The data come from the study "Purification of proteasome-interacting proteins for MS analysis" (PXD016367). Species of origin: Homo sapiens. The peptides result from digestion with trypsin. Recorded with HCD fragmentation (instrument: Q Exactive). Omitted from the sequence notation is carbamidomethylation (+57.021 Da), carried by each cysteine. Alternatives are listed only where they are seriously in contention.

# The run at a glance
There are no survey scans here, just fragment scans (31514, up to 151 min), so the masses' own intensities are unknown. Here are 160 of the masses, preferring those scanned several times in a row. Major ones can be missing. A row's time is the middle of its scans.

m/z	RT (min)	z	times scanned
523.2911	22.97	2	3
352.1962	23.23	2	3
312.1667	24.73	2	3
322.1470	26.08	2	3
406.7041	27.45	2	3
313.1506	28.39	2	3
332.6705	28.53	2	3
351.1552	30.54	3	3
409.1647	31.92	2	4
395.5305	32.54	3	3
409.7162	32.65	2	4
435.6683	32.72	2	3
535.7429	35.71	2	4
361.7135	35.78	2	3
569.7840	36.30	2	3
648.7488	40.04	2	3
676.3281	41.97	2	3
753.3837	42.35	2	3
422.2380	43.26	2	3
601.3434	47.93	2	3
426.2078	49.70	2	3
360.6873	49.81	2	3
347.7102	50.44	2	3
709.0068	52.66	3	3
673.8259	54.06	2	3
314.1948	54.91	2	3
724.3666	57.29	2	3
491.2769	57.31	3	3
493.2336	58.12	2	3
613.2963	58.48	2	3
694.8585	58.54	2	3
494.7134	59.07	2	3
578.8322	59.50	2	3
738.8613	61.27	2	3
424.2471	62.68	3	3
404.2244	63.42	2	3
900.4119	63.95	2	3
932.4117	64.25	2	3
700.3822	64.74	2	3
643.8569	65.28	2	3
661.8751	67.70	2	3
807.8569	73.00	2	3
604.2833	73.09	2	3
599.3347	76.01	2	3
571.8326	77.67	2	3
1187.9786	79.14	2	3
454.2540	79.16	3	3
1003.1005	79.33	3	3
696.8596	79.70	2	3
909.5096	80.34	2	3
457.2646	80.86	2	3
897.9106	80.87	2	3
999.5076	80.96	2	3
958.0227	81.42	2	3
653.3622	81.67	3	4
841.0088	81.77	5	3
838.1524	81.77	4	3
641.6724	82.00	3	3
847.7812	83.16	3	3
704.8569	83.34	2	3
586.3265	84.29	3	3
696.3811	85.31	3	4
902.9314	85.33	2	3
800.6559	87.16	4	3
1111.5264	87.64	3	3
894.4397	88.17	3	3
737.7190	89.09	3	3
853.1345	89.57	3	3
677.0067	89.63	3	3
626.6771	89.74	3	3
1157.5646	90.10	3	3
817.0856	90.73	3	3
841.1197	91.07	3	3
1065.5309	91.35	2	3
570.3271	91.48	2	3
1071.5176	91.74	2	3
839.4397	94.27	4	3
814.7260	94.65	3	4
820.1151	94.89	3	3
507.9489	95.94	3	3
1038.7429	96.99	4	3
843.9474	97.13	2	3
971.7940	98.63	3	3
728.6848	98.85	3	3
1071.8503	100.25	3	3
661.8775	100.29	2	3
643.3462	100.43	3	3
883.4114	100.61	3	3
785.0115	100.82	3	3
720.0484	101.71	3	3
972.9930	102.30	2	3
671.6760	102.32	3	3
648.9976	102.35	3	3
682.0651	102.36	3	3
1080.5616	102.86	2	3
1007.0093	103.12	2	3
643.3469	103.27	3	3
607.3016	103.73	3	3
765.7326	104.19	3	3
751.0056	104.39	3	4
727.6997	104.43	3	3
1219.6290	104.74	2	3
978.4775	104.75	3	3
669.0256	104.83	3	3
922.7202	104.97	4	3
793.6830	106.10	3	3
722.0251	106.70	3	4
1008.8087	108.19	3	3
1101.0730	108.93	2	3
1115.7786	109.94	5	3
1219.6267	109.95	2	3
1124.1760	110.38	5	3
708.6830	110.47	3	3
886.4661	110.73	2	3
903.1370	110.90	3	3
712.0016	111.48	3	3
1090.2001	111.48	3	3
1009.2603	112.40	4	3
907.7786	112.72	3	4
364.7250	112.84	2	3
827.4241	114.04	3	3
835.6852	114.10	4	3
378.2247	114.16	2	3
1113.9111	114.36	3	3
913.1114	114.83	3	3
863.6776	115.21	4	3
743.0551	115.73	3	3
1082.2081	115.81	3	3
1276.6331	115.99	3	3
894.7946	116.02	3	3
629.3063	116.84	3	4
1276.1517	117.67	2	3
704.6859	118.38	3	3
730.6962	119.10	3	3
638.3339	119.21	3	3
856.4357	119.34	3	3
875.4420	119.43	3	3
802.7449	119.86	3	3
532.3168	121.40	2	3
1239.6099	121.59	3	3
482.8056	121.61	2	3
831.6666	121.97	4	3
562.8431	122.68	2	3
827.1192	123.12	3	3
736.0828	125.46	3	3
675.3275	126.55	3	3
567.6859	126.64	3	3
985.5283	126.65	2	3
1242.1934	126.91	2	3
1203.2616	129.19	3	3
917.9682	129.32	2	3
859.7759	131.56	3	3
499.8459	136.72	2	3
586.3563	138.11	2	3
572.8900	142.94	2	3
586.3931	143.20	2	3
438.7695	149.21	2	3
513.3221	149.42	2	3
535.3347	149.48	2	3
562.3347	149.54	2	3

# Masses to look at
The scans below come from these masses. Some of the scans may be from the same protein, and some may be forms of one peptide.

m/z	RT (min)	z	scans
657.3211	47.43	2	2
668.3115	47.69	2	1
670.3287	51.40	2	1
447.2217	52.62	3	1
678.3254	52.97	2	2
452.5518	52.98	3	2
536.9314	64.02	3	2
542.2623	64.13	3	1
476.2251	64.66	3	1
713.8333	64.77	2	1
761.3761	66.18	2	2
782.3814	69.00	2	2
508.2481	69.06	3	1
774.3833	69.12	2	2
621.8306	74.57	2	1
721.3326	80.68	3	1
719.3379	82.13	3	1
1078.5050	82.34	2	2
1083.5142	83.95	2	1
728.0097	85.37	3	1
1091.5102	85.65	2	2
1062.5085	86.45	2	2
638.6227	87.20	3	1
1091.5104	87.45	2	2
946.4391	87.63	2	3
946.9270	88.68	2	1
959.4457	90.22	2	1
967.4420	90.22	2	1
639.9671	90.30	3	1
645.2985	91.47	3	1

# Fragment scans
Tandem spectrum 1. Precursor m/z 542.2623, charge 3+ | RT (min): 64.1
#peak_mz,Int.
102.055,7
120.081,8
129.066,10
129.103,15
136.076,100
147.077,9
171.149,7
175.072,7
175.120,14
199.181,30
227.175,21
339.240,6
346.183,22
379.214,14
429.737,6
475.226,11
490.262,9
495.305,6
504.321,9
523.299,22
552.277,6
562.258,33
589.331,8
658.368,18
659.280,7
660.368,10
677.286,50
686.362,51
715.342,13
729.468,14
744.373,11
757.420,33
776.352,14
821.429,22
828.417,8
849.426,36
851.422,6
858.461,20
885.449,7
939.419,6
Possible peptides:
#1 [Acetyl]-RGPGLYYVDSEGNR [likely, 75%]
Fragment ions: imm(Y) 136.08, b(6) 686.36, y(6) 677.29, b(7) 849.43, y(5) 562.26, a(7) 821.43, y(3) 346.18, b(5) 523.30, a(6) 658.37, y(1) 175.12, y(7) 776.35, y(4) 475.23, y(6)-H2O 659.28, imm(E) 102.06, a(5) 495.31, y(8) 939.42

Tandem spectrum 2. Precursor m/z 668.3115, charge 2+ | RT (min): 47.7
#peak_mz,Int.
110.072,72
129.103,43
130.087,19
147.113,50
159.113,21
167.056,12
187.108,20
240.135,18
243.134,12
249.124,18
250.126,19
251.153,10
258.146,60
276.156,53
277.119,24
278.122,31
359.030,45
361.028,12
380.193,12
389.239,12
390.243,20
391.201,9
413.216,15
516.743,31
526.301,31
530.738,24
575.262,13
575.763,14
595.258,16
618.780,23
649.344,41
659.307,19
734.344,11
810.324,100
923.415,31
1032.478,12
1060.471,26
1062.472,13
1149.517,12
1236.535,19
Possible peptides:
#1 VSSDNVADLHEK + a sodium ion in place of a proton (+21.982 Da) (site open) [very likely, 90%]
Fragment ions: b(8) 810.32, imm(H) 110.07, y(2)-H2O 258.15, y(2) 276.16, y(1) 147.11, y(1)-H2O 129.10, b(9) 923.42, y(4) 526.30, b(10) 1060.47, b(10)^2 530.74, y(11)^2 618.78, a(2) 159.11, b(2) 187.11, parent-H2O^2 659.31, y(1)-NH3 130.09, y(11) 1236.54, b(11)^2 595.26, y(3) 413.22, y(10)^2+i 575.76, y(9) 1062.47, y(10)^2 575.26, y(10) 1149.52, internal LHE 380.19, a(10) 1032.48, y(6) 734.34, internal LH 251.15

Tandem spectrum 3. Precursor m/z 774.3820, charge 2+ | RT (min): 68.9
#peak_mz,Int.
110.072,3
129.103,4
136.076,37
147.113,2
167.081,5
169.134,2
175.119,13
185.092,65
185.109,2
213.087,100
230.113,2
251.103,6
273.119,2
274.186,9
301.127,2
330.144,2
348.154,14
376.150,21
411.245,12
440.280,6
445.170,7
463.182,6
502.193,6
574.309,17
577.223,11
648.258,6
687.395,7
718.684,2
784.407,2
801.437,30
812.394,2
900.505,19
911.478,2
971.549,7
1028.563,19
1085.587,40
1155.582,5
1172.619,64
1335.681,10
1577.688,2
Possible peptides:
#1 [Delta:H(2)C(2)]-DAYSGGAVNLYHVR [very likely, 90%]
Fragment ions: b(2) 213.09, a(2) 185.09, y(11) 1172.62, y(10) 1085.59, imm(Y) 136.08, y(6) 801.44, b(3) 376.15, y(7) 900.51, y(9) 1028.56, y(4) 574.31, a(3) 348.15, y(1) 175.12, y(3) 411.25, b(6) 577.22, y(12) 1335.68, y(2) 274.19, y(8) 971.55, b(4)-H2O 445.17, y(5) 687.40, internal YS 251.10, b(5)-H2O 502.19, b(7) 648.26, b(4) 463.18, y(11)-NH3 1155.58, imm(H) 110.07, y(6)-NH3 784.41, internal SGGA 273.12, internal YH 301.13

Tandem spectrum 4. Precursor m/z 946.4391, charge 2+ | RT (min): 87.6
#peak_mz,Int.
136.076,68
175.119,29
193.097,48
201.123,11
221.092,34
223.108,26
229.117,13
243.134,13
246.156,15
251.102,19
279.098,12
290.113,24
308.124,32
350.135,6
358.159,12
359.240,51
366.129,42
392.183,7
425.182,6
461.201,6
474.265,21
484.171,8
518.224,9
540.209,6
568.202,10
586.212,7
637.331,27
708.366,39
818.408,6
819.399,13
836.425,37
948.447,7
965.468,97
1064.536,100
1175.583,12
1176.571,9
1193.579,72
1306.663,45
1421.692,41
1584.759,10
Possible peptides:
#1 GYSYDLEVEQAYDLAR [near certain, 99%]
Fragment ions: y(9) 1064.54, y(8) 965.47, y(10) 1193.58, imm(Y) 136.08, y(3) 359.24, a(2) 193.10, y(11) 1306.66, internal SYD 366.13, y(12) 1421.69, y(6) 708.37, y(7) 836.43, b(2) 221.09, b(3) 308.12, y(1) 175.12, y(5) 637.33, internal YS-CO 223.11, b(3)-H2O 290.11, y(4) 474.27, internal YS 251.10, y(2) 246.16, internal DL 229.12, internal LE 243.13, y(7)-NH3 819.40, internal YD 279.10, internal DLE 358.16, internal DL-CO 201.12, y(13) 1584.76, b(5)-H2O 568.20, internal YDL 392.18, b(5) 586.21, y(8)-NH3 948.45, internal AYD 350.14, y(7)-H2O 818.41

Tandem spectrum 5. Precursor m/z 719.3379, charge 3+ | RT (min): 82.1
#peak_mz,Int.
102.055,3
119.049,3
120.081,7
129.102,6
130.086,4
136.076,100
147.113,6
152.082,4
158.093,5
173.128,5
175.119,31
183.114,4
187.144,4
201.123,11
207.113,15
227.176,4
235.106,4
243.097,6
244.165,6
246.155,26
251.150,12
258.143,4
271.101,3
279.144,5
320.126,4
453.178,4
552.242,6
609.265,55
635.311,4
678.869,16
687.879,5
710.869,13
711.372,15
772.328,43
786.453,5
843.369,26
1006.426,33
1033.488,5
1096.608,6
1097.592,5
Possible peptides:
#1 ISGATFSVGSGSVYAYGVM[Dioxidation]DR [toss-up, 40%]
Fragment ions: imm(Y) 136.08, y(5) 609.27, y(6) 772.33, y(8) 1006.43, y(1) 175.12, y(7) 843.37, internal FS-CO 207.11, b(2) 201.12, imm(F) 120.08, y(4) 552.24, a(2) 173.13, y(1)-NH3 158.09, b(12)-H2O 1033.49, internal FS 235.11, b(2)-H2O 183.11, b(3) 258.14, internal GVM[Dioxidation] 320.13, y(3) 453.18

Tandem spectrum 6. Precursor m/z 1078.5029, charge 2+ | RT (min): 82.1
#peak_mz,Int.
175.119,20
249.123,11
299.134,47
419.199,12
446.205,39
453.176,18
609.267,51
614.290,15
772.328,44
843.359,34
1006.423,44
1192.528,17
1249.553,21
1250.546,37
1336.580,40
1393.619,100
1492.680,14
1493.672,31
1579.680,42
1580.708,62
Possible peptides:
#1 ISGATFSVGSGSVYAYGVM[Dioxidation]DR [very likely, 85%]
Fragment ions: y(13) 1393.62, y(5) 609.27, y(8) 1006.42, y(6) 772.33, y(15) 1579.68, y(12) 1336.58, y(7) 843.36, y(11) 1249.55, y(1) 175.12, y(3) 453.18, y(10) 1192.53, y(14) 1492.68, internal TF 249.12

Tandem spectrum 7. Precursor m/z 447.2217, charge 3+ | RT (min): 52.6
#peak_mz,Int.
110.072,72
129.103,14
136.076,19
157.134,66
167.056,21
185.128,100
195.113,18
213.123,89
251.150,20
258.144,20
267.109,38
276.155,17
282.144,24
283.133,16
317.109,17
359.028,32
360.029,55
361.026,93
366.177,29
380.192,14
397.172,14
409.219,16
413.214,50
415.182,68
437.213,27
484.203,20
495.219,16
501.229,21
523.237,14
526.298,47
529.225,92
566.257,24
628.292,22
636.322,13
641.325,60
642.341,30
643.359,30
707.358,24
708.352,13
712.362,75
Relative to scan 2, the neutral mass is about 4.03 Da heavier. The peaks in common include scan 2's y(2), y(3) and y(4).
Possible peptides:
#1 [Delta:H(2)C(2)]-VSSDNVADLHEK [very likely, 90%]
Fragment ions: a(2) 185.13, b(5) 529.23, b(2) 213.12, y(6) 712.36, imm(H) 110.07, b(4) 415.18, y(5) 641.33, y(3) 413.21, y(4) 526.30, internal HE 267.11, internal DLH 366.18, internal ADLH 437.21, b(3)-H2O 282.14, b(6) 628.29, a(5) 501.23, y(2)-H2O 258.14, internal LH 251.15, b(2)-H2O 195.11, y(2) 276.16, internal SDN 317.11, internal DLHE 495.22, b(4)-H2O 397.17, y(1)-H2O 129.10, internal LHE 380.19

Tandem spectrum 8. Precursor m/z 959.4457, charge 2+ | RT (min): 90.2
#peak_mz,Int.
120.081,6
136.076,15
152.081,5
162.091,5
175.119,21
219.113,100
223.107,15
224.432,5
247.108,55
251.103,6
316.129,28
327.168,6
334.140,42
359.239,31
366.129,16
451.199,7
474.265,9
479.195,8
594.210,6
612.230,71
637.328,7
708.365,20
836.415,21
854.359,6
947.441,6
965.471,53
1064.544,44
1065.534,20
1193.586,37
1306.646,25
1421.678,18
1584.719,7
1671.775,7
Relative to scan 4, the neutral mass is about 26.01 Da heavier. Recurring here: that scan's y(5), y(6), y(7), y(8), y(9), y(10), y(11) and y(12). Moved by the same mass: that scan's b(2) to 247.11, b(3) to 334.14, b(5) to 612.23.
Possible peptides:
#1 [Delta:H(2)C(2)]-GYSYDLEVEQAYDLAR [very likely, 85%]
Fragment ions: a(2) 219.11, b(5) 612.23, b(2) 247.11, y(8) 965.47, y(9) 1064.54, b(3) 334.14, y(10) 1193.59, y(3) 359.24, b(3)-H2O 316.13, y(11) 1306.65, y(1) 175.12, y(7) 836.42, y(6) 708.37, y(12) 1421.68, internal SYD 366.13, imm(Y) 136.08, internal YS-CO 223.11, y(4) 474.27, b(4)-H2O 479.20, y(5) 637.33, y(14) 1671.78, internal YS 251.10, b(7) 854.36, y(8)-H2O 947.44, b(5)-H2O 594.21

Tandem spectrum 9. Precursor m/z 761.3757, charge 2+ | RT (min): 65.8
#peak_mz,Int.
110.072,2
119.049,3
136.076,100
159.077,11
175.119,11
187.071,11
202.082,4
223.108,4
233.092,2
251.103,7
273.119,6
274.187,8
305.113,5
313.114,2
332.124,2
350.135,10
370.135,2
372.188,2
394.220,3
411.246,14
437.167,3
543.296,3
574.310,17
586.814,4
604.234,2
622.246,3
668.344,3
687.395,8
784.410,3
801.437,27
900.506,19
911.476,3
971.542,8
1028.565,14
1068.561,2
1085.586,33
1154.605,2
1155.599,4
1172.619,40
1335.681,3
Against scan 3, the neutral mass is about 26.01 Da lighter. The peaks in common include that scan's y(5), y(6), y(7), y(8), y(9), y(10), y(11) and y(12). Shifted by that mass: that scan's b(2) to 187.07, b(3) to 350.14, b(4) to 437.17, b(7) to 622.25.
Possible peptides:
#1 DAYSGGAVNLYHVR [near certain, 99%]
Fragment ions: imm(Y) 136.08, y(11) 1172.62, y(10) 1085.59, y(6) 801.44, y(7) 900.51, y(4) 574.31, y(9) 1028.57, y(3) 411.25, b(2) 187.07, y(1) 175.12, a(2) 159.08, b(3) 350.14, y(5) 687.40, y(2) 274.19, y(8) 971.54, internal YS 251.10, internal SGGA 273.12, internal YS-CO 223.11, y(11)-NH3 1155.60, y(11)^2 586.81, internal SGG 202.08, y(3)-NH3 394.22, y(10)^2 543.30, y(12) 1335.68, b(7) 622.25, b(4) 437.17, y(12)^2 668.34, y(6)-NH3 784.41, y(10)-NH3 1068.56, b(3)-H2O 332.12, internal YS-H2O 233.09, b(7)-H2O 604.23, y(11)-H2O 1154.61, imm(H) 110.07

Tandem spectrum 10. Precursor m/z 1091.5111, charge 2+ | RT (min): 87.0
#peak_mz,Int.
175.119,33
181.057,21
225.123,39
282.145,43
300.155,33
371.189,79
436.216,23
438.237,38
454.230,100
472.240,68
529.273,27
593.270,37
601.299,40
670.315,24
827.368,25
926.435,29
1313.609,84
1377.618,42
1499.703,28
Possible peptides:
#1 [Acetyl]-ISGATFSVGSGSVYAYGVM[Oxidation]DR [toss-up, 40%]
Fragment ions: b(5)-H2O 454.23, y(13)-CH4SO 1313.61, b(4) 371.19, b(5) 472.24, b(3)-H2O 282.15, y(13) 1377.62, b(6)-H2O 601.30, b(2)-H2O 225.12, y(5) 593.27, y(1) 175.12, b(3) 300.16, y(8)-CH4SO 926.44, y(15)-CH4SO 1499.70, y(5)-CH4SO 529.27, y(7) 827.37

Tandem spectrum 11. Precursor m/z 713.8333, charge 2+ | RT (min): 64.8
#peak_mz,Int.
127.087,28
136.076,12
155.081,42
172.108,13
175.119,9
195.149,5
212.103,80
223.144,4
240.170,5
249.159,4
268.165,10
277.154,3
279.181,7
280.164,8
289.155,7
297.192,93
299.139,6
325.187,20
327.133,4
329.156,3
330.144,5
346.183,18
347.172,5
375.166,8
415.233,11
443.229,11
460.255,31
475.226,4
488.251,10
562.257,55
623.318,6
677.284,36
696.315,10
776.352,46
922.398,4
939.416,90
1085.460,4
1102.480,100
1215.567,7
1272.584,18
Possible peptides:
#1 GPGLYYVDSEGNR [near certain, 99%]
Fragment ions: y(9) 1102.48, a(4) 297.19, y(8) 939.42, b(3) 212.10, y(5) 562.26, y(7) 776.35, b(2) 155.08, y(6) 677.28, a(5) 460.26, a(2) 127.09, b(4) 325.19, y(3) 346.18, y(11) 1272.58, imm(Y) 136.08, b(5) 488.25, internal PGL 268.17, y(1) 175.12, y(10) 1215.57, internal YY-CO 299.14, y(6)-H2O^2 330.14, y(4) 475.23, internal LY-CO 249.16, y(9)-NH3 1085.46, y(8)-NH3 922.40, internal YY 327.13, internal LY 277.15, y(3)-NH3 329.16

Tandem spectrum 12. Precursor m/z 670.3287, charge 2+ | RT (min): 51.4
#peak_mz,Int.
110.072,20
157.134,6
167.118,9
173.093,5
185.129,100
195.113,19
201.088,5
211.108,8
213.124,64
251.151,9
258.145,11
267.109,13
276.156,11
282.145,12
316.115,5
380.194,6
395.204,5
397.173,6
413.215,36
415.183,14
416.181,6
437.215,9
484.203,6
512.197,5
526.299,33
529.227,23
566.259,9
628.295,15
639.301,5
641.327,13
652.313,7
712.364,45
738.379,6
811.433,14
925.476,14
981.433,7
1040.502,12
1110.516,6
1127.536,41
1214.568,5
The same neutral mass as scan 7, at another charge. Shared peaks include scan 7's b(4), b(5), b(6), y(2), y(3), y(4), y(5) and y(6).
Possible peptides:
#1 [Delta:H(2)C(2)]-VSSDNVADLHEK [very likely, 85%]
Fragment ions: a(2) 185.13, b(2) 213.12, y(6) 712.36, y(10) 1127.54, y(3) 413.22, y(4) 526.30, b(5) 529.23, imm(H) 110.07, b(2)-H2O 195.11, b(6) 628.30, y(8) 925.48, y(7) 811.43, b(4) 415.18, y(5) 641.33, internal HE 267.11, b(3)-H2O 282.15, y(9) 1040.50, y(2) 276.16, y(2)-H2O 258.15, internal LH 251.15, internal ADLH 437.22, internal LHE 380.19, b(4)-H2O 397.17, y(10)-NH3 1110.52, internal SDNV 416.18, y(3)-H2O 395.20, y(11) 1214.57, b(5)-NH3 512.20

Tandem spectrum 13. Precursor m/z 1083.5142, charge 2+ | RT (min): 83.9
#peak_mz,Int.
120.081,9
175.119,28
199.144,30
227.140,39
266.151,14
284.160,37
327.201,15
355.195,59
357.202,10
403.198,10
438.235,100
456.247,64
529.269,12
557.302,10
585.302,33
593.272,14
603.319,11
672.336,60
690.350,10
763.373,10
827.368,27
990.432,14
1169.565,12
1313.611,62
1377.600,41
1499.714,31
Possible peptides:
#1 [Delta:H(2)C(2)]-ISGATFSVGSGSVYAYGVM[Oxidation]DR [very likely, 90%]
Fragment ions: b(5)-H2O 438.24, b(5) 456.25, y(13)-CH4SO 1313.61, b(7)-H2O 672.34, b(4) 355.20, y(13) 1377.60, b(2) 227.14, b(3) 284.16, b(6)-H2O 585.30, y(15)-CH4SO 1499.71, a(2) 199.14, y(1) 175.12, y(7) 827.37, a(4) 327.20, y(8) 990.43, y(5) 593.27, b(3)-H2O 266.15, y(5)-CH4SO 529.27, y(11)-CH4SO 1169.57, b(6) 603.32, b(7) 690.35, y(7)-CH4SO 763.37, imm(F) 120.08

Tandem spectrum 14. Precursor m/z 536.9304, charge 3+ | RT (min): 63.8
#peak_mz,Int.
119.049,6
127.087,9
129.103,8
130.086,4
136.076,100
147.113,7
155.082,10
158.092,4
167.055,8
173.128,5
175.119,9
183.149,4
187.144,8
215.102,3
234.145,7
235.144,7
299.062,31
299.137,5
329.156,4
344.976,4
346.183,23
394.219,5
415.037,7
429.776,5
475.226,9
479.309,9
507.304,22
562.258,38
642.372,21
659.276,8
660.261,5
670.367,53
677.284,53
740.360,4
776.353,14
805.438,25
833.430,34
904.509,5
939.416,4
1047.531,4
Relative to scan 11, the neutral mass is about 182.12 Da heavier. The peaks in common include that scan's y(1), y(3), y(4), y(5), y(6), y(7) and y(8). Moved by the same mass: that scan's b(3) to 394.22 (b(4) here), b(4) to 507.30 (b(5) here), b(5) to 670.37 (b(6) here).
Possible peptides:
#1 [Delta:H(2)C(2)]-RGPGLYYVDSEGNR [likely, 75%]
Fragment ions: imm(Y) 136.08, b(6) 670.37, y(6) 677.28, y(5) 562.26, b(7) 833.43, a(7) 805.44, y(3) 346.18, b(5) 507.30, a(6) 642.37, y(7) 776.35, internal GP 155.08, y(4) 475.23, internal GP-CO 127.09, y(1) 175.12, a(5) 479.31, y(6)-H2O 659.28, y(6)-NH3 660.26, b(4) 394.22, y(3)-NH3 329.16, y(8) 939.42, b(9) 1047.53, y(1)-NH3 158.09, internal VD 215.10

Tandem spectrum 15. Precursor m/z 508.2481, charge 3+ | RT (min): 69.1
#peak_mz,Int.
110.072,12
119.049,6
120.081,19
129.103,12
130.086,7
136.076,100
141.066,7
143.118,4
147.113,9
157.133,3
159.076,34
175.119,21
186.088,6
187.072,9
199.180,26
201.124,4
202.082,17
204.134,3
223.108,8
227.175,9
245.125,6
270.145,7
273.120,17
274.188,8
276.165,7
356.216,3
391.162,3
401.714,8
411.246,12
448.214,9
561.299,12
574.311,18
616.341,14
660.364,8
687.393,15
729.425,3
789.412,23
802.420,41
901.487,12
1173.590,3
Against scan 9, the neutral mass is about 0.99 Da heavier. The peaks in common include that scan's b(2), y(1), y(2), y(3), y(4) and y(5). Shifted by that mass: scan 9's y(6) to 802.42, y(7) to 901.49.
Possible peptides:
#1 DAYSGGAVN[Deamidated]LYHVR [near certain, 99%]
Fragment ions: imm(Y) 136.08, y(6) 802.42, a(2) 159.08, y(1) 175.12, y(4) 574.31, internal SGG 202.08, internal SGGA 273.12, y(5) 687.39, y(7) 901.49, y(3) 411.25, imm(H) 110.07, b(2) 187.07, y(6)^2 401.71, y(2) 274.19, internal GGA 186.09

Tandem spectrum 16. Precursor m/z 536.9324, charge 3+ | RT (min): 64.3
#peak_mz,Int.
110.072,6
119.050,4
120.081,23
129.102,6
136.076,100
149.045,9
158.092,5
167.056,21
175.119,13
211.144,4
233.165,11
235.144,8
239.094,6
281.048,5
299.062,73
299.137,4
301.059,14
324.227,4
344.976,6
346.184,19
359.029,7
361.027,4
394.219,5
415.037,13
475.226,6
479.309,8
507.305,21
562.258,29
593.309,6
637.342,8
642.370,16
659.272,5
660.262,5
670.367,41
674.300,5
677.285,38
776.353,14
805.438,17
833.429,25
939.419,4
Compared with scan 11, the neutral mass is about 182.12 Da heavier. Shared peaks include scan 11's y(1), y(3), y(4), y(5), y(6), y(7) and y(8). Moved by the same mass: that scan's b(3) to 394.22 (b(4) here), b(4) to 507.31 (b(5) here), b(5) to 670.37 (b(6) here).
Possible peptides:
#1 [Delta:H(2)C(2)]-RGPGLYYVDSEGNR [likely, 80%]
Fragment ions: imm(Y) 136.08, b(6) 670.37, y(6) 677.29, y(5) 562.26, b(7) 833.43, b(5) 507.31, y(3) 346.18, a(7) 805.44, a(6) 642.37, y(7) 776.35, y(1) 175.12, a(5) 479.31, y(4) 475.23, y(1)-NH3 158.09, y(6)-H2O 659.27, b(4) 394.22, y(6)-NH3 660.26, y(8) 939.42

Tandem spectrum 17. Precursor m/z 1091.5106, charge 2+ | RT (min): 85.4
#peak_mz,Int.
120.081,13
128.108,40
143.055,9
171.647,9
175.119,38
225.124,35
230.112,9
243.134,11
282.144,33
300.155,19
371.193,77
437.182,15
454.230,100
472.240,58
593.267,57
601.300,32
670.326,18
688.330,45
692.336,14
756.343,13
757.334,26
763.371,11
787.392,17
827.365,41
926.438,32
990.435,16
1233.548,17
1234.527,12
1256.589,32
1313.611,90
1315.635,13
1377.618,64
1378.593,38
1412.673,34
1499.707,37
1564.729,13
Against scan 13, the neutral mass is about 15.99 Da heavier. The peaks in common include that scan's y(1), y(5), y(7), y(8) and y(13). Shifted by that mass: that scan's b(2) to 243.13, b(3) to 300.16, b(4) to 371.19, b(5) to 472.24.
Possible peptides:
#1 [Acetyl]-ISGATFSVGSGSVYAYGVM[Oxidation]DR [very likely, 90%]
Fragment ions: b(5)-H2O 454.23, y(13)-CH4SO 1313.61, b(4) 371.19, y(13) 1377.62, b(5) 472.24, y(5) 593.27, b(7)-H2O 688.33, y(7) 827.37, a(1) 128.11, y(1) 175.12, y(15)-CH4SO 1499.71, b(2)-H2O 225.12, y(14)-CH4SO 1412.67, b(3)-H2O 282.14, y(12)-CH4SO 1256.59, y(8)-CH4SO 926.44, b(6)-H2O 601.30, b(3) 300.16, y(11) 1233.55, b(8)-H2O 787.39, y(8) 990.44, y(3) 437.18, y(6)-CH4SO 692.34, imm(F) 120.08, y(6) 756.34, y(7)-CH4SO 763.37, b(2) 243.13, internal GAT 230.11

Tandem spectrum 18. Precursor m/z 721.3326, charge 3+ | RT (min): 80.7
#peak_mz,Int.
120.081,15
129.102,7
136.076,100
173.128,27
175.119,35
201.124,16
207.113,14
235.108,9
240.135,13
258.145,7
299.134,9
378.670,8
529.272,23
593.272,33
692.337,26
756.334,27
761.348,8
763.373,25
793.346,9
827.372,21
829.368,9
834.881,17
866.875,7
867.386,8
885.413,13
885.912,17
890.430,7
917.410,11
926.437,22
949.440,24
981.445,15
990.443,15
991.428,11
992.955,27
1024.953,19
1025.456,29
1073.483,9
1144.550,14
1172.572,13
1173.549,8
Possible peptides: not identified

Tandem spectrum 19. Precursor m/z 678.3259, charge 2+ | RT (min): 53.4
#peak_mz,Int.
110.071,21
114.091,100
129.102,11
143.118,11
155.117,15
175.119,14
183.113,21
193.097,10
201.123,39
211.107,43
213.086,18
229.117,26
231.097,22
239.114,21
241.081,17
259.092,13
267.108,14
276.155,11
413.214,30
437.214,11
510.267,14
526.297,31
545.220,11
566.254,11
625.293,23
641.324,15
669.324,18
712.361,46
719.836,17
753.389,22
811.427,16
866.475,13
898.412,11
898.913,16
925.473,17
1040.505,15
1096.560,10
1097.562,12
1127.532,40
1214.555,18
Against scan 7, this peptide measures about 15.99 Da heavier. Recurring here: that scan's y(2), y(3), y(4), y(5) and y(6). Shifted by that mass: that scan's b(2) to 229.12, b(5) to 545.22.
Possible peptides:
#1 [Acetyl]-VSSDNVADLHEK [very likely, 85%]
Fragment ions: a(1) 114.09, y(6) 712.36, b(2)-H2O 211.11, y(10) 1127.53, a(2) 201.12, y(4) 526.30, y(3) 413.21, b(2) 229.12, imm(H) 110.07, internal HE-CO 239.11, parent-H2O^2 669.32, y(11) 1214.56, y(8) 925.47, y(7) 811.43, y(5) 641.32, y(9) 1040.51, internal HE 267.11, y(1)-H2O 129.10, y(2) 276.16, b(5) 545.22, internal ADLH 437.21

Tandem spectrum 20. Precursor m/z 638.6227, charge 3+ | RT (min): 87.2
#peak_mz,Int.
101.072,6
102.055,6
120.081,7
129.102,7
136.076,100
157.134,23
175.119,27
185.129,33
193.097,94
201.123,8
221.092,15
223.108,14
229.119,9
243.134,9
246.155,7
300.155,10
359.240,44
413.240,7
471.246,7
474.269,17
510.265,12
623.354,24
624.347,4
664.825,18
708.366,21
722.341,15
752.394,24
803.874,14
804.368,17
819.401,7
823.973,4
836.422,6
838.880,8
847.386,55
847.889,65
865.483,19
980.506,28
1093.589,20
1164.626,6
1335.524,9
Compared with scan 4, this peptide measures about 21.98 Da heavier. Shared peaks include that scan's b(2), y(1), y(2), y(3), y(4), y(6) and y(7).
Possible peptides:
#1 GYSYDLEVEQAYDLAR + a sodium ion in place of a proton (+21.982 Da) (site open) [very likely, 90%]
Fragment ions: imm(Y) 136.08, a(2) 193.10, y(14)^2+i 847.89, y(14)^2 847.39, y(3) 359.24, internal LA 185.13, y(1) 175.12, internal LA-CO 157.13, y(6) 708.37, y(11)^2 664.83, y(4) 474.27, y(12)^2 722.34, b(2) 221.09, y(13)^2 803.87, internal DLA 300.16, internal LE 243.13, internal DL 229.12, y(14)-NH3^2 838.88, internal DL-CO 201.12, y(2) 246.16, y(7)-NH3 819.40, imm(E) 102.06, y(7) 836.42, imm(Q) 101.07

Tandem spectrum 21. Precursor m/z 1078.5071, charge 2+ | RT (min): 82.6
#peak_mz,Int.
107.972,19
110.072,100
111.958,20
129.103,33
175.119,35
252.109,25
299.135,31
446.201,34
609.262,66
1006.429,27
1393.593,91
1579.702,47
Possible peptides:
#1 ISGATFSVGSGSVYAYGVM[Dioxidation]DR [long shot, 35%]
Fragment ions: y(13) 1393.59, y(5) 609.26, y(15) 1579.70, y(1) 175.12, y(8) 1006.43

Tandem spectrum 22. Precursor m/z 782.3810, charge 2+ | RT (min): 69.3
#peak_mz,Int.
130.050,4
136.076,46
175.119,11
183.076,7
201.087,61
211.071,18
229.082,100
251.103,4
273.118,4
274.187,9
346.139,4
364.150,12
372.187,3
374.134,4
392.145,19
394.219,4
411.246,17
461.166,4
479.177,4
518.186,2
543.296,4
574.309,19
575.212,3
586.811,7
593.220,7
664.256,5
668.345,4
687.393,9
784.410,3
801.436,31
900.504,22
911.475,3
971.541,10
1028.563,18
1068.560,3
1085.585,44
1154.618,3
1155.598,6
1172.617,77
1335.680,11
Against scan 9, this peptide measures about 42.01 Da heavier. The peaks in common include that scan's y(8), y(9), y(10), y(10)^2, y(11), y(11)^2, y(12) and y(12)^2. Moved by the same mass: that scan's b(2) to 229.08, b(3) to 392.15, b(4) to 479.18, b(7) to 664.26.
Possible peptides:
#1 [Acetyl]-DAYSGGAVNLYHVR [likely, 80%]
Fragment ions: b(2) 229.08, y(11) 1172.62, a(2) 201.09, imm(Y) 136.08, y(10) 1085.59, y(6) 801.44, y(7) 900.50, y(4) 574.31, b(3) 392.15, y(9) 1028.56, b(2)-H2O 211.07, y(3) 411.25, a(3) 364.15, y(1) 175.12, y(12) 1335.68, y(8) 971.54, y(2) 274.19, y(5) 687.39, b(6) 593.22, y(11)^2 586.81, y(11)-NH3 1155.60, b(7) 664.26, internal SGGA 273.12, b(4)-H2O 461.17, b(3)-H2O 374.13, y(12)^2 668.35, internal YS 251.10, a(1) 130.05, y(3)-NH3 394.22, b(4) 479.18, y(10)^2 543.30, b(6)-H2O 575.21, y(6)-NH3 784.41, y(10)-NH3 1068.56, b(5)-H2O 518.19

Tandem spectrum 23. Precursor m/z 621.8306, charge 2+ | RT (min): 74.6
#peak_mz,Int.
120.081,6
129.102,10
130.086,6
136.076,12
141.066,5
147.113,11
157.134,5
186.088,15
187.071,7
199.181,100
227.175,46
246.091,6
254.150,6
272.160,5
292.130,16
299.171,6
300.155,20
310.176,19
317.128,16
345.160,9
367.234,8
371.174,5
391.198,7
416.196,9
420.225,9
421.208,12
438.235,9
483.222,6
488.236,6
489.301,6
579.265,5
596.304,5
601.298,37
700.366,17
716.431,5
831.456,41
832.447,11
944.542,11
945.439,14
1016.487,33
Possible peptides:
#1 LLANMVYQYK [near certain, 99%]
Fragment ions: a(2) 199.18, b(2) 227.18, y(4) 601.30, y(8) 1016.49, y(2) 310.18, y(5) 700.37, internal ANM 317.13, internal YQ 292.13, internal AN 186.09, y(3)-NH3 421.21, imm(Y) 136.08, y(1) 147.11, y(1)-H2O 129.10, internal NMV 345.16, y(3)-H2O 420.23, internal ANMV 416.20, y(3) 438.24, internal VYQ 391.20, internal NM 246.09, y(1)-NH3 130.09, internal LAN 299.17

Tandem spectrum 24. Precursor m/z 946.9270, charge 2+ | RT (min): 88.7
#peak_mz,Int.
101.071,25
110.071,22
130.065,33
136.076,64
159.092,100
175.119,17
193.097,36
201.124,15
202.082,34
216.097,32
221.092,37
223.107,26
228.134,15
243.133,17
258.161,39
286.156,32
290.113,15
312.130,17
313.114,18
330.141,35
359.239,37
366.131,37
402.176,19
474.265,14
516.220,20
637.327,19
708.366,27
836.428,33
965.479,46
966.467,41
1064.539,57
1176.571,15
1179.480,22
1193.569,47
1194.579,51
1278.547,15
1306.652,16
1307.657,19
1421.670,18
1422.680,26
Possible peptides:
#1 GYSYDLEVEQAYDLAR with an M+1 precursor [long shot, 35%]
Fragment ions: imm(Y) 136.08, y(9) 1064.54, y(10)+i 1194.58, y(10) 1193.57, y(8) 965.48, b(2) 221.09, y(3) 359.24, internal SYD 366.13, a(2) 193.10, y(7) 836.43, y(6) 708.37, y(12)+i 1422.68, imm(Q) 101.07, y(11)+i 1307.66, y(5) 637.33, y(12) 1421.67, internal LE 243.13, y(1) 175.12, y(11) 1306.65, y(10)-NH3 1176.57, b(3)-H2O 290.11, y(4) 474.27

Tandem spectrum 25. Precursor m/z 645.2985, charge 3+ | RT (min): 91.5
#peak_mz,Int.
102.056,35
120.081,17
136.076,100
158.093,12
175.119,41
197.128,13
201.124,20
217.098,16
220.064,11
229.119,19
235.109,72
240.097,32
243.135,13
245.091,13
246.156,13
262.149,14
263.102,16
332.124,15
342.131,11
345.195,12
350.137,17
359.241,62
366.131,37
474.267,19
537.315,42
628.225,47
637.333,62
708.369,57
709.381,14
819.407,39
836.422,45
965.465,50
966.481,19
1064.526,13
Against scan 4, the neutral mass is about 42.01 Da heavier. Recurring here: scan 4's y(2), y(3), y(4), y(5), y(6), y(7), y(8) and y(9). Shifted by that mass: scan 4's b(2) to 263.10, b(3) to 350.14, b(5) to 628.23.
Possible peptides:
#1 [Acetyl]-GYSYDLEVEQAYDLAR [very likely, 85%]
Fragment ions: imm(Y) 136.08, a(2) 235.11, y(5) 637.33, y(3) 359.24, y(6) 708.37, y(8) 965.47, b(5) 628.23, y(7) 836.42, y(1) 175.12, y(7)-NH3 819.41, internal SYD 366.13, imm(E) 102.06, internal DL-CO 201.12, internal DL 229.12, y(4) 474.27, b(3) 350.14, b(2) 263.10, b(3)-H2O 332.12, b(2)-H2O 245.09, internal LE 243.14, y(9) 1064.53, y(2) 246.16, y(1)-NH3 158.09

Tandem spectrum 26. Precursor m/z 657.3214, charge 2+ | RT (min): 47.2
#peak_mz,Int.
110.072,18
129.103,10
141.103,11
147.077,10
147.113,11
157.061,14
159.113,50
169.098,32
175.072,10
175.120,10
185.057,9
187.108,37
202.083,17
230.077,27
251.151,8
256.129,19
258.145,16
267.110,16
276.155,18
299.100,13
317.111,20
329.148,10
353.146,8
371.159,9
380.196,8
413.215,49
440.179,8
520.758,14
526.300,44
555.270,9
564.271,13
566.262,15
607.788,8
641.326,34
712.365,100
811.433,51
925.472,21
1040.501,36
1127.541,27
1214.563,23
Relative to scan 2, this peptide measures about 21.98 Da lighter. Recurring here: that scan's b(2), y(1), y(2), y(3) and y(4). Shifted by that mass, divided by the ion's charge: that scan's y(6) to 712.37, y(9) to 1040.50, y(10) to 1127.54, y(10)^2 to 564.27, y(11) to 1214.56.
Possible peptides:
#1 VSSDNVADLHEK [near certain, 99%]
Fragment ions: y(6) 712.37, y(7) 811.43, a(2) 159.11, y(3) 413.22, y(4) 526.30, b(2) 187.11, y(9) 1040.50, y(5) 641.33, b(2)-H2O 169.10, internal DN 230.08, y(10) 1127.54, y(11) 1214.56, y(8) 925.47, internal SDN 317.11, b(3)-H2O 256.13, y(2) 276.16, imm(H) 110.07, internal DN-CO 202.08, y(2)-H2O 258.15, internal HE 267.11, y(9)^2 520.76, internal SS-H2O 157.06, y(10)^2 564.27, internal SDN-H2O 299.10, y(1) 147.11, y(1)-H2O 129.10, internal SS-CO 147.08, internal SS 175.07, internal DNV 329.15, b(4)-H2O 371.16, y(10)-H2O^2 555.27, internal LH 251.15, y(11)^2 607.79, internal LHE 380.20

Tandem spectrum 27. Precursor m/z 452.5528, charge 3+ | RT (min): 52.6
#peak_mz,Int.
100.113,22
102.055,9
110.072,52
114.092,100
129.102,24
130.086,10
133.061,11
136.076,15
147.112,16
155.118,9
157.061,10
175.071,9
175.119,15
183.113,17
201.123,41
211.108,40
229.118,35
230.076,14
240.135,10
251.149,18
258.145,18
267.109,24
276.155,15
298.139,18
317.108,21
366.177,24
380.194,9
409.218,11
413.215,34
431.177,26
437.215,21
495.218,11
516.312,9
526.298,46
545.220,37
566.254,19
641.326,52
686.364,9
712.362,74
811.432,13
The same neutral mass as scan 19, at another charge. The peaks in common include scan 19's b(2), b(5), y(2), y(3), y(4), y(5), y(6) and y(7).
Possible peptides:
#1 [Acetyl]-VSSDNVADLHEK [very likely, 90%]
Fragment ions: a(1) 114.09, y(6) 712.36, imm(H) 110.07, y(5) 641.33, y(4) 526.30, a(2) 201.12, b(2)-H2O 211.11, b(5) 545.22, b(2) 229.12, y(3) 413.22, b(4) 431.18, y(1)-H2O 129.10, internal DLH 366.18, internal HE 267.11, internal ADLH 437.22, internal SDN 317.11, internal LH 251.15, y(2)-H2O 258.15, b(3)-H2O 298.14, y(1) 147.11, y(2) 276.16, internal DN 230.08, y(7) 811.43, internal DLHE 495.22, y(1)-NH3 130.09, internal SS-H2O 157.06, internal LHE 380.19, imm(E) 102.06, internal SS 175.07

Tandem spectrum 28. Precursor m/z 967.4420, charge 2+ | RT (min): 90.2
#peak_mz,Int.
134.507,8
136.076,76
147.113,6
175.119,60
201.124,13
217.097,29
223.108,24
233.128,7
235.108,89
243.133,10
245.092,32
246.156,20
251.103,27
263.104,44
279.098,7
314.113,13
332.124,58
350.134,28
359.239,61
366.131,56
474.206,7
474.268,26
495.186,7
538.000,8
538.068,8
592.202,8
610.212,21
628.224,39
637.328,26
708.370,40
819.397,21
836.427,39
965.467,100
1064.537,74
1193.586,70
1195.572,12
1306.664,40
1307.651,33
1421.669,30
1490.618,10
Same neutral mass as scan 25, in a different charge state. The peaks in common include scan 25's y(2), y(3), y(4), y(5), y(6), y(7), y(8) and y(9).
Possible peptides:
#1 [Acetyl]-GYSYDLEVEQAYDLAR [very likely, 85%]
Fragment ions: y(8) 965.47, a(2) 235.11, imm(Y) 136.08, y(9) 1064.54, y(10) 1193.59, y(3) 359.24, y(1) 175.12, b(3)-H2O 332.12, internal SYD 366.13, b(2) 263.10, y(11) 1306.66, y(6) 708.37, b(5) 628.22, y(7) 836.43, b(2)-H2O 245.09, b(3) 350.13, internal YS 251.10, y(5) 637.33, y(4) 474.27, internal YS-CO 223.11, b(5)-H2O 610.21, y(7)-NH3 819.40, y(2) 246.16, internal LE 243.13, b(4)-H2O 495.19, internal YD 279.10

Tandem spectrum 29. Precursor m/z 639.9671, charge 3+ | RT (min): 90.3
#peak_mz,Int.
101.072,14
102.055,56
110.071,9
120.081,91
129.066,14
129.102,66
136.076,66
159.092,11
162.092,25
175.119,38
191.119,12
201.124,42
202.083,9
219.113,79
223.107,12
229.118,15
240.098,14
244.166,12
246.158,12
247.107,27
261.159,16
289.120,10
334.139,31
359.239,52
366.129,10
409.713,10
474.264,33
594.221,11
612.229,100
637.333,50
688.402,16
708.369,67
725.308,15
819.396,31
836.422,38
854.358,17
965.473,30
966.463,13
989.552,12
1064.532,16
The same neutral mass as scan 8, in a different charge state and at about the same time. The peaks in common include that scan's y(1), y(3), y(4), y(5), y(6), y(7), y(8) and y(9).
Possible peptides:
#1 [Delta:H(2)C(2)]-GYSYDLEVEQAYDLAR [very likely, 85%]
Fragment ions: b(5) 612.23, a(2) 219.11, y(6) 708.37, imm(Y) 136.08, imm(E) 102.06, y(3) 359.24, y(5) 637.33, internal DL-CO 201.12, y(1) 175.12, y(7) 836.42, y(4) 474.26, y(7)-NH3 819.40, b(3) 334.14, y(8) 965.47, b(2) 247.11, b(7) 854.36, y(9) 1064.53, internal DL 229.12, b(6) 725.31, imm(Q) 101.07, y(2) 246.16, b(5)-H2O 594.22, internal SYD 366.13, y(7)-H2O^2 409.71

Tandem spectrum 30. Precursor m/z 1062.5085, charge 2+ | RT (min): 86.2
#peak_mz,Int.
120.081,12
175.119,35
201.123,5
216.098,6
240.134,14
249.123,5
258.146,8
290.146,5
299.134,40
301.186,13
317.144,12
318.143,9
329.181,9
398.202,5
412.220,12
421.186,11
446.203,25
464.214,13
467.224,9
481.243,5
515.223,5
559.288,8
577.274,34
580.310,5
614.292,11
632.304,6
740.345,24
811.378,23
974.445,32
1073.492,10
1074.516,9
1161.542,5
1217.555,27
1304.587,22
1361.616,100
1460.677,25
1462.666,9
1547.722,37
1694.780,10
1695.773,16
Against scan 6, the neutral mass is about 31.99 Da lighter. The peaks in common include that scan's y(1). Shifted by that mass: that scan's y(3) to 421.19, y(5) to 577.27, y(6) to 740.35, y(7) to 811.38, y(8) to 974.45.
Possible peptides:
#1 ISGATFSVGSGSVYAYGVMDR [near certain, 99%]
Fragment ions: y(13) 1361.62, b(16) 1547.72, y(1) 175.12, y(5) 577.27, y(8) 974.45, y(11) 1217.56, y(14) 1460.68, y(6) 740.35, y(7) 811.38, y(12) 1304.59, y(16)+i 1695.77, b(3)-H2O 240.13, a(4) 301.19, b(5)-H2O 412.22, imm(F) 120.08, internal SGAT 317.14, y(3) 421.19, y(16) 1694.78, y(9) 1073.49, b(4) 329.18, b(6)-H2O 559.29, b(3) 258.15, internal SGA 216.10, b(2) 201.12, y(2) 290.15, internal TF 249.12

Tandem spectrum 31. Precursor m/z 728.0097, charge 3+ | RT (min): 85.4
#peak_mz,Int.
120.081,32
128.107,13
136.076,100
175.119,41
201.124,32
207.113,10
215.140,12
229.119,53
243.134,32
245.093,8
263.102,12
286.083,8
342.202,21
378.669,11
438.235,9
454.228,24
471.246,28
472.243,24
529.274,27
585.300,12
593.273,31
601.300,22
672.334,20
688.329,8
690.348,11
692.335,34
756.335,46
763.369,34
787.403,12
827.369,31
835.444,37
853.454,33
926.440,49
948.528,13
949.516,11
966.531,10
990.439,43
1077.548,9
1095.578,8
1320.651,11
Possible peptides:
#1 [Acetyl]-ISGATFSVGSGSVYAYGVM[Oxidation]DR [long shot, 30%]
Fragment ions: imm(Y) 136.08, y(8)-CH4SO 926.44, y(6) 756.34, y(8) 990.44, y(1) 175.12, y(7)-CH4SO 763.37, y(6)-CH4SO 692.34, b(2) 243.13, imm(F) 120.08, y(7) 827.37, y(5) 593.27, y(5)-CH4SO 529.27, b(5)-H2O 454.23, b(5) 472.24, b(6)-H2O 601.30, a(1) 128.11, b(8)-H2O 787.40, a(2) 215.14, y(6)^2 378.67, b(7)-H2O 688.33

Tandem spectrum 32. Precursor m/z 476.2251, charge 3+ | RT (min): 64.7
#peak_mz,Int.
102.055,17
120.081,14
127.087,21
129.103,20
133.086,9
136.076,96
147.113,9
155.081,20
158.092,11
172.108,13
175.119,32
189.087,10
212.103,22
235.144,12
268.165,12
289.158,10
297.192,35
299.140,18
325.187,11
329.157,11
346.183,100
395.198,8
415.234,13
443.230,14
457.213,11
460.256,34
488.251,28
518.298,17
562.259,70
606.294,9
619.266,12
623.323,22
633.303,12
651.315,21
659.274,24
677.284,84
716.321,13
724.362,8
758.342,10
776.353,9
Same neutral mass as scan 11, in a different charge state and at about the same time. The peaks in common include that scan's b(3), b(4), b(5), y(1), y(3), y(5), y(6) and y(7).
Possible peptides:
#1 GPGLYYVDSEGNR [near certain, 99%]
Fragment ions: y(3) 346.18, imm(Y) 136.08, y(6) 677.28, y(5) 562.26, a(4) 297.19, a(5) 460.26, y(1) 175.12, b(5) 488.25, y(6)-H2O 659.27, a(6) 623.32, b(3) 212.10, a(2) 127.09, b(6) 651.32, b(2) 155.08, imm(E) 102.06, b(6)-H2O 633.30, internal PGL 268.17, b(4) 325.19, y(3)-NH3 329.16, y(4)-H2O 457.21, y(1)-NH3 158.09, y(7)-H2O 758.34, y(7) 776.35

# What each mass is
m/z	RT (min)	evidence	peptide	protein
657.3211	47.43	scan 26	VSSDNVADLHEK	PSMB5
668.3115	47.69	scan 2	VSSDNVADLHEK with a sodium ion in place of a proton (+21.982 Da) (unlocalised)	PSMB5
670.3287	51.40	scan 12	[Delta:H(2)C(2)]-VSSDNVADLHEK	PSMB5
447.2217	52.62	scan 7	[Delta:H(2)C(2)]-VSSDNVADLHEK	PSMB5
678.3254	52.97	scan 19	[Acetyl]-VSSDNVADLHEK	PSMB5
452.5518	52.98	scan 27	[Acetyl]-VSSDNVADLHEK	PSMB5
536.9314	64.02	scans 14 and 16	[Delta:H(2)C(2)]-RGPGLYYVDSEGNR (uncertain)	PSMB5, if the peptide is right
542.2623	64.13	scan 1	[Acetyl]-RGPGLYYVDSEGNR (uncertain)	PSMB5, if the peptide is right
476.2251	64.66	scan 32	GPGLYYVDSEGNR	PSMB5
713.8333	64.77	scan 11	GPGLYYVDSEGNR	PSMB5
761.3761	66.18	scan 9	DAYSGGAVNLYHVR	PSMB5
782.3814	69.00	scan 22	[Acetyl]-DAYSGGAVNLYHVR (uncertain)	PSMB5, if the peptide is right
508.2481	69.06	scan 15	DAYSGGAVN[Deamidated]LYHVR	PSMB5
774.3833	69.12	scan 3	[Delta:H(2)C(2)]-DAYSGGAVNLYHVR	PSMB5
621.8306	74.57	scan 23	LLANMVYQYK	PSMB5
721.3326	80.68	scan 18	not assigned	-
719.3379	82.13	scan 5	ISGATFSVGSGSVYAYGVM[Dioxidation]DR (only a guess)	PSMB5, if the peptide is right
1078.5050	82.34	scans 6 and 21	ISGATFSVGSGSVYAYGVM[Dioxidation]DR	PSMB5
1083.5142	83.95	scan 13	[Delta:H(2)C(2)]-ISGATFSVGSGSVYAYGVM[Oxidation]DR	PSMB5
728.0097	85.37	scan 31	[Acetyl]-ISGATFSVGSGSVYAYGVM[Oxidation]DR (only a guess)	PSMB5, if the peptide is right
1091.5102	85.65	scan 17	[Acetyl]-ISGATFSVGSGSVYAYGVM[Oxidation]DR	PSMB5
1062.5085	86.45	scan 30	ISGATFSVGSGSVYAYGVMDR	PSMB5
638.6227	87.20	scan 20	GYSYDLEVEQAYDLAR, carrying a sodium ion in place of a proton (+21.982 Da) at an undetermined site	PSMB5
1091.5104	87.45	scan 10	[Acetyl]-ISGATFSVGSGSVYAYGVM[Oxidation]DR (only a guess)	PSMB5, if the peptide is right
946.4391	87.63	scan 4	GYSYDLEVEQAYDLAR	PSMB5
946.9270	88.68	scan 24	GYSYDLEVEQAYDLAR with an M+1 precursor (only a guess)	PSMB5, if the peptide is right
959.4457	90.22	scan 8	[Delta:H(2)C(2)]-GYSYDLEVEQAYDLAR	PSMB5
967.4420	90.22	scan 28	[Acetyl]-GYSYDLEVEQAYDLAR	PSMB5
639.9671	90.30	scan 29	[Delta:H(2)C(2)]-GYSYDLEVEQAYDLAR	PSMB5
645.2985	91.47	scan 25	[Acetyl]-GYSYDLEVEQAYDLAR	PSMB5

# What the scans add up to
- Scans 2, 3, 4, 6, 7, 8, 9, 11, 12, 13, 15, 17, 19, 20, 23, 25, 26, 27, 28, 29, 30 and 32: 6 peptides of Proteasome subunit beta type-5 (PSMB5, P28074). These scans cover residues 141-150, 167-216, 226-239 and 246-257 of its 263 residues. Scans 1, 5, 10, 14, 16, 21, 22, 24 and 31 may belong here too.